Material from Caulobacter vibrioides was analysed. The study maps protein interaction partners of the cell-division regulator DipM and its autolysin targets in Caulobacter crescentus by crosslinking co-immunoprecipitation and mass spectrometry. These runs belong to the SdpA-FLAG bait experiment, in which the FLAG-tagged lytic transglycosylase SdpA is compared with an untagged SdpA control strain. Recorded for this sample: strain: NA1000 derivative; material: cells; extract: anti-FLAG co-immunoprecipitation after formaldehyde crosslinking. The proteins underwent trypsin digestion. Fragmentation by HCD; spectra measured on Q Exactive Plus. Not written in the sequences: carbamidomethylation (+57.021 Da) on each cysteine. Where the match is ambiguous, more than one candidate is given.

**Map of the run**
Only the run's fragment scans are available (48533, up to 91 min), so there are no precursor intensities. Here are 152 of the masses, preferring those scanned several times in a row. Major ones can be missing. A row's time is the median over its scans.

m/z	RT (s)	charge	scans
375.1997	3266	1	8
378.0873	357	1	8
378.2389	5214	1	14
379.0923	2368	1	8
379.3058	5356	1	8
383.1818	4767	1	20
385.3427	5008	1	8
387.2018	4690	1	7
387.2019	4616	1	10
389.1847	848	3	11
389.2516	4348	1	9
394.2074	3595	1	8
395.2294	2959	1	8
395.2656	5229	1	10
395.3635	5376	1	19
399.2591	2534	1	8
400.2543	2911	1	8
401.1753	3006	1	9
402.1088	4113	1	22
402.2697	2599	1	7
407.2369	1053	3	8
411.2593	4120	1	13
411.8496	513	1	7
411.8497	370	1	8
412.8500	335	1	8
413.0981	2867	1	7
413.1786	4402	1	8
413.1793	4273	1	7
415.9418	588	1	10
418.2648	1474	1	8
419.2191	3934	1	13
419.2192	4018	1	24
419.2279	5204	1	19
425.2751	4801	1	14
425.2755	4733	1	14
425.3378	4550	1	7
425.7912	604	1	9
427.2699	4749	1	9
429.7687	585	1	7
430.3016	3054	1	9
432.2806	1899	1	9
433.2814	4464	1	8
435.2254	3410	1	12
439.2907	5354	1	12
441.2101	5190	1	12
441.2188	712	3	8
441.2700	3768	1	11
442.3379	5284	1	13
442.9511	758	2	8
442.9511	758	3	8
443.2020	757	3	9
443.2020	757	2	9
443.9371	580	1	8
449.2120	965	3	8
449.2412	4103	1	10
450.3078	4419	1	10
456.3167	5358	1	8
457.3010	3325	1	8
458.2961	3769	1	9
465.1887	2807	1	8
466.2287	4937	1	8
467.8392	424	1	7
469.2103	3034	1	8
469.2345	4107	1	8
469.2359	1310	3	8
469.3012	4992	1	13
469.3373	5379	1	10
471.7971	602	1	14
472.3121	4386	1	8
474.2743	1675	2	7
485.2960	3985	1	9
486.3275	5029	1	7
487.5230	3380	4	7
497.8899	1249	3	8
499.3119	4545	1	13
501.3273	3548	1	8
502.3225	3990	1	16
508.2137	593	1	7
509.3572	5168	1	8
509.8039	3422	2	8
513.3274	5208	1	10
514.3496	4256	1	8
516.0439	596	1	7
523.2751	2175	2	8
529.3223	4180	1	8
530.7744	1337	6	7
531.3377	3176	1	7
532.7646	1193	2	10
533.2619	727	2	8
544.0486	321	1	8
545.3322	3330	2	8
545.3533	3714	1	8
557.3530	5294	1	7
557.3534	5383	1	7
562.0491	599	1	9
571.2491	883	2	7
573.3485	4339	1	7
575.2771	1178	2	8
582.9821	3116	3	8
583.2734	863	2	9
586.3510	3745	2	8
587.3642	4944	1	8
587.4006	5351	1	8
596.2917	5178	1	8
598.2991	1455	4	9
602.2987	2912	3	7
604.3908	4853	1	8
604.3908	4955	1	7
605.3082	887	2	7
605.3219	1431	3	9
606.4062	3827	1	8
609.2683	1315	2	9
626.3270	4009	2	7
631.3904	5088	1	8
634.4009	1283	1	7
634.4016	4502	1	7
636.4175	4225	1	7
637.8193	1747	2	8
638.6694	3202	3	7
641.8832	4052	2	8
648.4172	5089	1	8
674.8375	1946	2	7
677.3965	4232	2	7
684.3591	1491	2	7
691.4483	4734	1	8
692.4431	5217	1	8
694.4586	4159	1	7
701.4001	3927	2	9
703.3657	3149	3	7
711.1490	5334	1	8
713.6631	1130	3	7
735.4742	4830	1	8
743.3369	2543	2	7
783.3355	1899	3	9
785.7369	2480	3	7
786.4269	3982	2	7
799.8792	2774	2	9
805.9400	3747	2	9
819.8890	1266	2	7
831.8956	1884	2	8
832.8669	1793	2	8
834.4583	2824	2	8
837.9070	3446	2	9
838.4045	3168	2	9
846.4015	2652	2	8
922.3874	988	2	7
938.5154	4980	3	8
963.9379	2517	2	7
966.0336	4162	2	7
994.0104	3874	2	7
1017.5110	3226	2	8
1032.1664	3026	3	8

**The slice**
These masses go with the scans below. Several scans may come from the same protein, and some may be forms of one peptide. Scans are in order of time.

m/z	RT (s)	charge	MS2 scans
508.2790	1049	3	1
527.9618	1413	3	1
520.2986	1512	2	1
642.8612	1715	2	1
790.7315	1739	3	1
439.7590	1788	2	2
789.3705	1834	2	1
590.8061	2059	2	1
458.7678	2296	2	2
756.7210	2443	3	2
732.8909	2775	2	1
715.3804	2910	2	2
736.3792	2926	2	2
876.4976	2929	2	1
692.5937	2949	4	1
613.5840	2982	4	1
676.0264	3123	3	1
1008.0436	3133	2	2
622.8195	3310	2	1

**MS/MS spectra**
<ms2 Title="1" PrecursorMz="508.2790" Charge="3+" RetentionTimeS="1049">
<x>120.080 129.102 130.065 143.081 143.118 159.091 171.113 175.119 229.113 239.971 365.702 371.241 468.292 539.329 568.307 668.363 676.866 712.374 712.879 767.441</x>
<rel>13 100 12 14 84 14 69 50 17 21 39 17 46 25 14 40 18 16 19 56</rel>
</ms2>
Best match: VAAEQEKVEAPPVR
Assignment confidence: confident, 99%
Labelled peaks: a2 143.118, b2 171.113, y7 767.441, y1 175.119, y4 468.292, y5 539.329, y13++ M+1 712.879, y12++ 676.866, y3 371.241, y13++ 712.374, y10-NH3++ 568.307, int(AA) 143.081

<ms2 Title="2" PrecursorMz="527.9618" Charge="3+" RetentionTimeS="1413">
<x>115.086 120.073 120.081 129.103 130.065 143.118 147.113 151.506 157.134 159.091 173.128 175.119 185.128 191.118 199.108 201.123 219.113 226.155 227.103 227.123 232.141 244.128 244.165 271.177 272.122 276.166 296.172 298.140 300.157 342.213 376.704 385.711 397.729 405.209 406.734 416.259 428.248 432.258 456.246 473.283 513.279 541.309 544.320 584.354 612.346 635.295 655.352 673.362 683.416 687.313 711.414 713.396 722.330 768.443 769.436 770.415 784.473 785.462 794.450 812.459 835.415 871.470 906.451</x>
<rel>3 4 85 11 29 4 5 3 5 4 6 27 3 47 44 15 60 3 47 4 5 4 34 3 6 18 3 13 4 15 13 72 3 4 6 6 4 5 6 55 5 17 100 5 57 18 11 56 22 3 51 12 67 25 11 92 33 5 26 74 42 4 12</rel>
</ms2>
Best match: VGRVEAVTPEAGGALR
Assignment confidence: confident, 99%
Labelled peaks: y6 544.320, y8 770.415, b8 812.459, y8++ 385.711, b6 612.346, y7 673.362, y5 473.283, b7 711.414, int(PE) 227.103, int(TP) 199.108, a8 784.473, y1 175.119, b8-H2O 794.450, a7 683.416, b5 541.309, y3-NH3 342.213, int(VT) 201.123, int(PEA) 298.140, y8-H2O++ 376.704, y14++ 713.396, a2 129.103, y7-H2O 655.352, int(VT-CO) 173.128, b8++ 406.734, y4 416.259, a6 584.354, int(AL-CO) 157.134, y9 871.470, int(VEA) 300.157, y2-NH3 271.177, b8-H2O++ 397.729, b3-NH3 296.172, int(AL) 185.128
Likely also present: FAISTEETR, charge 2, m/z 527.26; its peaks: b2 219.113, y2 276.166, y3 405.209, y5 635.295, y6 722.330, y7 835.415, y8 906.451

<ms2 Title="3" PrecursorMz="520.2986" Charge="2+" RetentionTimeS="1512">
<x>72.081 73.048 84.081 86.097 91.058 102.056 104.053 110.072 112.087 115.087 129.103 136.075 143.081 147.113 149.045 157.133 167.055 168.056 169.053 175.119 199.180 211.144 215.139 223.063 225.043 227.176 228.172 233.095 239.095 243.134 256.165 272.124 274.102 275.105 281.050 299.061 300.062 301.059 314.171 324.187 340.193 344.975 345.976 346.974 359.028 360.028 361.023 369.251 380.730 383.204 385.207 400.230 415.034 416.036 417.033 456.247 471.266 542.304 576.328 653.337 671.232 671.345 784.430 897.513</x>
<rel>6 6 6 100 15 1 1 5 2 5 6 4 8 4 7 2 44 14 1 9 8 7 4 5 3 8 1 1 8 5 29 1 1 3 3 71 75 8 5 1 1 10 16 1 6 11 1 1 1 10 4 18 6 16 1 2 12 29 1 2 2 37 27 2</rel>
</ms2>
Best match: AAILEAAPGAR
Assignment confidence: confident, 99%
Labelled peaks: Imm-L/I 86.097, y7 671.345, b3 256.165, y6 542.304, y8 784.430, y4 400.230, y5 471.266, y4-NH3 383.204, y1 175.119, int(IL-CO) 199.180, b2 143.081, int(IL) 227.176, int(LE) 243.134, a2 115.087, int(LEA) 314.171, int(LE-CO) 215.139, int(LEAA) 385.207, y9 897.513, y7-H2O 653.337, Imm-R-NH3 112.087, Imm-E 102.056, a3 228.172, int(EAA) 272.124, b4 369.251

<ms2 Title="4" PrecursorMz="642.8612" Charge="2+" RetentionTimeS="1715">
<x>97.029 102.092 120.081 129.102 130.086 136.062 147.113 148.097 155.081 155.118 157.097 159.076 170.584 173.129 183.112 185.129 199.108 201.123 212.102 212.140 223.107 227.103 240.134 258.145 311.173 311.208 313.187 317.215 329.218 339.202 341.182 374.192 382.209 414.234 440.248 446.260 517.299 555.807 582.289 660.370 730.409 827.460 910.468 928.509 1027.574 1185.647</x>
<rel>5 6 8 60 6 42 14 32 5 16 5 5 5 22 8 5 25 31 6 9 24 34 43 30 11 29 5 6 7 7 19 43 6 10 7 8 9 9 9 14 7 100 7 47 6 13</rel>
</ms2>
Best match: VGTVTPNVAQ(deam)AVK
Assignment confidence: fairly confident, 95%
Labelled peaks: y8 827.460, a2 129.102, y9 928.509, b3-H2O 240.134, int(TV) 201.123, b3 258.145, int(TP) 199.108, int(TV-CO) 173.129, y1 147.113, y12 1185.647, int(PNV) 311.173, y8++ 414.234, int(PNVAQ(deam)A) 582.289, y11-H2O++ 555.807, y5 517.299, int(TV-H2O) 183.112, y4 446.260, y7 730.409, b5-H2O 440.248, b4-H2O 339.202, y1-NH3 130.086, int(PNVA) 382.209, int(PN) 212.102, y3 317.215, y10 1027.574, b2 157.097, int(GT) 159.076

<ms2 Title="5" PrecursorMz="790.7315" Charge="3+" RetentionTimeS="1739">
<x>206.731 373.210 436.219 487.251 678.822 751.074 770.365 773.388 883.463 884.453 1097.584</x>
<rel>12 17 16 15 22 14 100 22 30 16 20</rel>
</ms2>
Best match: RIDENKDDSSITIIPADNPEK
Assignment confidence: fairly confident, 90%
Labelled peaks: y7 770.365, y8 883.463, b12-H2O++ 678.822, y10 1097.584, y3 373.210, b7++ 436.219, y4 487.251

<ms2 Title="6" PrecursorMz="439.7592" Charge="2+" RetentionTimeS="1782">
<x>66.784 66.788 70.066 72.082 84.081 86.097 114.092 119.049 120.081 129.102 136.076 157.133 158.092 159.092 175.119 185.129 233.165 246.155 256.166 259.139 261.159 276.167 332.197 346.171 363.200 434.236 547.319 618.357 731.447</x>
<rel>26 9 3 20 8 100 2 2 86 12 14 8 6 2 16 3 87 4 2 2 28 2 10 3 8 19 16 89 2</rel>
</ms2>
Best match: FIALASTR
Assignment confidence: confident, 99%
Labelled peaks: Imm-L/I 86.097, y6 618.357, a2 233.165, Imm-F 120.081, b2 261.159, y4 434.236, y5 547.319, y1 175.119, b3 332.197, int(IA-CO) 157.133, y3 363.200, y1-NH3 158.092, int(IA) 185.129, y3-NH3 346.171, y2 276.167, y7 731.447, int(ALA) 256.166, y2-NH3 259.139

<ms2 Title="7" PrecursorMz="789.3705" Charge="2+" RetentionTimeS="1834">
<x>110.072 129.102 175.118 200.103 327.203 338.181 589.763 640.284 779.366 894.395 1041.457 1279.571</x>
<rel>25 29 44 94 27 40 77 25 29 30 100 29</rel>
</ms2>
Best match: AQVTHFDDGAVFDR
Assignment confidence: confident, 99%
Labelled peaks: y9 1041.457, b2 200.103, y10++ 589.763, y1 175.118, int(VTH) 338.181, y8 894.395, y7 779.366, y11 1279.571, Imm-H 110.072, y11++ 640.284

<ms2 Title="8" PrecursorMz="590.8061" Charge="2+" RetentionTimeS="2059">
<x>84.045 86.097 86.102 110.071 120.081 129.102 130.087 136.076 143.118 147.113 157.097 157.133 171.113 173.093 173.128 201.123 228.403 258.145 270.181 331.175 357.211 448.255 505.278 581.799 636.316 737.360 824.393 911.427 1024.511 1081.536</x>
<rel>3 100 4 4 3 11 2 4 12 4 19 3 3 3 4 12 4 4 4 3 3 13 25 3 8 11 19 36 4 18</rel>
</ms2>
Best match: VGLSSTMGPGFK
Assignment confidence: confident, 99%
Labelled peaks: Imm-L/I 86.097, y9 911.427, y5 505.278, b2 157.097, y8 824.393, y11 1081.536, y4 448.255, int(LS) 201.123, int(GL-CO) 143.118, a2 129.102, y7 737.360, y6 636.316, y10 1024.511, int(LS-CO) 173.128, y1 147.113, int(GLS) 258.145, b3 270.181, Imm-F 120.081, int(GL) 171.113, b4 357.211, prec-H2O++ 581.799, y1-NH3 130.087

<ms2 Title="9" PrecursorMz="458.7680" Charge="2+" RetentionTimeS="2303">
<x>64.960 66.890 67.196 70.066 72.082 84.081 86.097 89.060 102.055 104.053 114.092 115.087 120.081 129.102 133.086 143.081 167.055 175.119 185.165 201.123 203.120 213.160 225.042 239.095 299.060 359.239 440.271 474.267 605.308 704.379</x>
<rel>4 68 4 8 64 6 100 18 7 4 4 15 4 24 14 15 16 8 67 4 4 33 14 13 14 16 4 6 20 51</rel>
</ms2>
Best match: VIVMDLAR
Assignment confidence: confident, 99%
Labelled peaks: Imm-L/I 86.097, a2 185.165, Imm-V 72.082, y6 704.379, b2 213.160, y5 605.308, y3 359.239, y1 175.119, y4 474.267, Imm-M 104.053

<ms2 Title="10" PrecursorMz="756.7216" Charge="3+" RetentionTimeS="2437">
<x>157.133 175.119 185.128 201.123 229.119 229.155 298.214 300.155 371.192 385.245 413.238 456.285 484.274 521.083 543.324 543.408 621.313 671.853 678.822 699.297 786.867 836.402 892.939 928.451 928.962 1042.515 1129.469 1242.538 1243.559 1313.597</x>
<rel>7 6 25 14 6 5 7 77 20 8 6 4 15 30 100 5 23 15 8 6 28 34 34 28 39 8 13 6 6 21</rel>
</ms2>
Best match: LADIAIVTDDNPRSEDPASIR
Assignment confidence: confident, 99%
Labelled peaks: y5 543.324, b3 300.155, y16++ 892.939, y15++ 836.402, y14++ 786.867, y17++ 928.451, b2 185.128, y11++ 621.313, int(ADIA) 371.192, b5 484.274, int(VT) 201.123, a4 385.245, y19++ 1042.515, y12++ 678.822, a2 157.133, int(IAI) 298.214, b4 413.238, y1 175.119, int(DI) 229.119

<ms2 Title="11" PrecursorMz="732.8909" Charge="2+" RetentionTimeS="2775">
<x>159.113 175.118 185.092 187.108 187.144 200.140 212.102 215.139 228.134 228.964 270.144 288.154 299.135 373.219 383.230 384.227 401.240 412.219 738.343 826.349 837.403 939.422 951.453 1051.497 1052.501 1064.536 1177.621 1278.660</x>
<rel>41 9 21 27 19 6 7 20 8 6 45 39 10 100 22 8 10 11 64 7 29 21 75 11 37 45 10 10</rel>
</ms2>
Best match: SVTLLNVSYDPTR
Assignment confidence: confident, 99%
Labelled peaks: y3 373.219, y8 951.453, y6 738.343, b3-H2O 270.144, y9 1064.536, a2 159.113, b3 288.154, y7 837.403, b2 187.108, b4-H2O 383.230, int(TL) 215.139, int(TL-CO) 187.144, b4 401.240, y11 1278.660, y10 1177.621, y1 175.118, int(LN) 228.134, int(LN-CO) 200.140

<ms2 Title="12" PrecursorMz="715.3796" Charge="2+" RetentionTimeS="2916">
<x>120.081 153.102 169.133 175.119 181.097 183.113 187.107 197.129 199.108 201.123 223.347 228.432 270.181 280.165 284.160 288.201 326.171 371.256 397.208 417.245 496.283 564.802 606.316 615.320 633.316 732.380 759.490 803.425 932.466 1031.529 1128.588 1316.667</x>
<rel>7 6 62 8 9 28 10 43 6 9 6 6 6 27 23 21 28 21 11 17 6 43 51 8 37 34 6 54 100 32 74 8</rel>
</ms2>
Best match: ISTPVEAVTDELR
Assignment confidence: confident, 99%
Labelled peaks: y8 932.466, y10 1128.588, int(PV-CO) 169.133, y7 803.425, y11-H2O++ 606.316, y10++ 564.802, int(PV) 197.129, y5 633.316, y6 732.380, y9 1031.529, int(PVE) 326.171, b2-H2O 183.113, b3-H2O 284.160, y2 288.201, y3 417.245, int(PVEA) 397.208, b2 201.123, int(TP-H2O) 181.097, y1 175.119, y11++ 615.320, y12 1316.667, int(TP) 199.108

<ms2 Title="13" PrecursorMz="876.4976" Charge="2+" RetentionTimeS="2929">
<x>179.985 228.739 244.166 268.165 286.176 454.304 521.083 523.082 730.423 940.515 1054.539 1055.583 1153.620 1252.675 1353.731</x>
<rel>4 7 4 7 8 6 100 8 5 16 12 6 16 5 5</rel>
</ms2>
Best match: ALTLTVVNPSQSSPLPK
Assignment confidence: confident, 99%
Labelled peaks: y9 940.515, y11 1153.620, y10 1054.539, b3 286.176, b3-H2O 268.165, y4 454.304, y13 1353.731, y12 1252.675, y2 244.166

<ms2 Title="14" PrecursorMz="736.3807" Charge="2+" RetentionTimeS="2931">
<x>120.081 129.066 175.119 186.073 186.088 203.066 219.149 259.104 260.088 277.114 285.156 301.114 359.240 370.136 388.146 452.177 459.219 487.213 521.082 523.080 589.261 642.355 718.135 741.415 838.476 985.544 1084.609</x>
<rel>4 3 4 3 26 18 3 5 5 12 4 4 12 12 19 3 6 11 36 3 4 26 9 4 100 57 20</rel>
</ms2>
Best match: SDGQVFPVPADLAR
Assignment confidence: confident, 99%
Labelled peaks: y8 838.476, y9 985.544, int(GQ) 186.088, y6 642.355, y10 1084.609, b4 388.146, b2 203.066, b4-H2O 370.136, y3 359.240, b5 487.213, a5 459.219, b3 260.088, int(DGQ) 301.114, int(GQV) 285.156, Imm-F 120.081, y1 175.119, y7 741.415

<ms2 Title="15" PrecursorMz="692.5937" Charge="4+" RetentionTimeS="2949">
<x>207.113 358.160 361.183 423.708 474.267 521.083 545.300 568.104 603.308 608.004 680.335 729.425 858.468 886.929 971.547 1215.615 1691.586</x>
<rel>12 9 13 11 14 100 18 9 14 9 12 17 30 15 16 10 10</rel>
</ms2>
Best match: VHDATGVTTIFVTHDQEEALELADR
Assignment confidence: tentative, 60%
Labelled peaks: y15++ 886.929, y5 603.308, y4 474.267, y3 361.183, b7 680.335

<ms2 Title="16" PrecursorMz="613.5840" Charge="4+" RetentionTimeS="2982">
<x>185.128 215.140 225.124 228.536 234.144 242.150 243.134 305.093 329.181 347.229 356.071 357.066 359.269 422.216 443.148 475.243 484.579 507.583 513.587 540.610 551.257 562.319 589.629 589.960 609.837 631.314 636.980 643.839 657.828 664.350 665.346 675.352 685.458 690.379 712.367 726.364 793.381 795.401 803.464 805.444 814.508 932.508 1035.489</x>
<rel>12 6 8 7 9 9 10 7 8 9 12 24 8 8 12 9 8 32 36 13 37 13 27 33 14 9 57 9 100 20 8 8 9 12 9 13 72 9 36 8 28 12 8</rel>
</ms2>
Best match: RITAWTGDRDAAHSVEAAIALVK
Assignment confidence: fairly confident, 90%
Labelled peaks: b12++ 657.828, b18+++ 636.980, b14+++ 513.587, b16+++ M+1 589.960, y8 814.508, b16+++ 589.629, b13++ 726.364, y7 685.458, b6-NH3 712.367, y3 359.269, b13+++ 484.579

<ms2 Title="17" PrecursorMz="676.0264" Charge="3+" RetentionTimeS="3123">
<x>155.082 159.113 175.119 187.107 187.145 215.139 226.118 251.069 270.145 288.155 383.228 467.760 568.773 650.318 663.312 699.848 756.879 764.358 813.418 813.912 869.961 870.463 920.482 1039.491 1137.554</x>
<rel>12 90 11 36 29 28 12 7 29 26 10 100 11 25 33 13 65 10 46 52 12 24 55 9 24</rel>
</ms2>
Relative to scan 11, this peptide measures about 561.29 Da heavier. The peaks in common include scan 11's b2, b3 and y1.
Best match: SVTLLNVSYDPTRELYR
Assignment confidence: confident, 99%
Labelled peaks: y7++ 467.760, a2 159.113, y12++ 756.879, y15++ 920.482, y13++ M+1 813.912, y13++ 813.418, b2 187.107, b3-H2O 270.145, int(TL-CO) 187.145, int(TL) 215.139, b3 288.155, y10++ 650.318, y14++ M+1 870.463, y11++ 699.848, y14++ 869.961, y1 175.119, b4-H2O 383.228

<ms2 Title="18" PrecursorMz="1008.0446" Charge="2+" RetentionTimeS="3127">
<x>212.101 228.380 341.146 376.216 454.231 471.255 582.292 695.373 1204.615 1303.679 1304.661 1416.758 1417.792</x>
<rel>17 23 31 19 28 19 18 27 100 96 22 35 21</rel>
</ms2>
Best match: QTQLQIVDTLNTAAAAAGTK
Assignment confidence: fairly confident, 90%
Labelled peaks: y13 1204.615, y14 1303.679, y15 1416.758, b3-NH3 341.146, b4-NH3 454.231, b6-NH3 695.373, b4 471.255, y4 376.216, b5-NH3 582.292, b2-H2O 212.101

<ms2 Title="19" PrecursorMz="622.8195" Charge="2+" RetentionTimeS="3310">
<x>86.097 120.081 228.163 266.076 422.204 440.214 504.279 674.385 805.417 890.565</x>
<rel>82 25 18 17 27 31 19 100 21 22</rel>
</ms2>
Best match: (pyro)-QLNTMGLSLER
Assignment confidence: fairly confident, 90%
Labelled peaks: y6 674.385, Imm-L/I 86.097, b4 440.214, b4-H2O 422.204, y7 805.417, y4 504.279

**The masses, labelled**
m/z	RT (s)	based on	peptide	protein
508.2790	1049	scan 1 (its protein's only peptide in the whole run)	VAAEQEKVEAPPVR	Uncharacterized protein (A0A0H3C6F9) (rests on one peptide)
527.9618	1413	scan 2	VGRVEAVTPEAGGALR	Riboflavin synthase (A0A0H3C6P4)
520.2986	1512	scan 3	AAILEAAPGAR	murE
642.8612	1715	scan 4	VGTVTPNVAQ(deam)AVK	rplA
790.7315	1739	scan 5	RIDENKDDSSITIIPADNPEK	Acylamino-acid-releasing enzyme (A0A0H3CEH6)
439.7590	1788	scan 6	FIALASTR	Acylamino-acid-releasing enzyme (A0A0H3CEH6)
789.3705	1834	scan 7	AQVTHFDDGAVFDR	ABC-type sulfate transport system, periplasmic component (A0A0H3C475)
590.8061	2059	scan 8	VGLSSTMGPGFK	rplA
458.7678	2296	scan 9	VIVMDLAR	def
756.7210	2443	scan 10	LADIAIVTDDNPRSEDPASIR	murE
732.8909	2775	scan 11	SVTLLNVSYDPTR	ABC-type sulfate transport system, periplasmic component (A0A0H3C475)
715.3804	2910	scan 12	ISTPVEAVTDELR	def
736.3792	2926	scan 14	SDGQVFPVPADLAR	acsA
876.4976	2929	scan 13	ALTLTVVNPSQSSPLPK	Uncharacterized protein (A0A0H3C660)
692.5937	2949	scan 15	VHDATGVTTIFVTHDQEEALELADR (uncertain)	cysA, if the peptide is right
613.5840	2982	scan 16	RITAWTGDRDAAHSVEAAIALVK	rplA
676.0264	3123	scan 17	SVTLLNVSYDPTRELYR	ABC-type sulfate transport system, periplasmic component (A0A0H3C475)
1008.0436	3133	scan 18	QTQLQIVDTLNTAAAAAGTK	Uncharacterized protein (A0A0H3C6R0)
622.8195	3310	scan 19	(pyro)-QLNTMGLSLER	glmM

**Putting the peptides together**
- Scans 3 and 10: 2 peptides of UDP-N-acetylmuramoyl-L-alanyl-D-glutamate--2,6-diaminopimelate ligase (murE, Q9A595). These scans cover residues 398-429 of its 486 residues.
- Scans 4, 8 and 16: 3 peptides of Large ribosomal subunit protein uL1 (rplA, B8H0P3). These scans cover residues 7-29, 140-152 and 210-221 of its 229 residues.
- Scans 5 and 6: 2 peptides of Acylamino-acid-releasing enzyme (CCNA_03839, A0A0H3CEH6). These scans cover residues 52-80 of its 667 residues.
- Scans 7, 11 and 17: 3 peptides of ABC-type sulfate transport system, periplasmic component (CCNA_00288, A0A0H3C475). These scans cover residues 40-56 and 331-344 of its 349 residues.
- Scans 9 and 12: 2 peptides of Peptide deformylase (def, B8GYE3). These scans cover residues 21-33 and 62-69 of its 173 residues.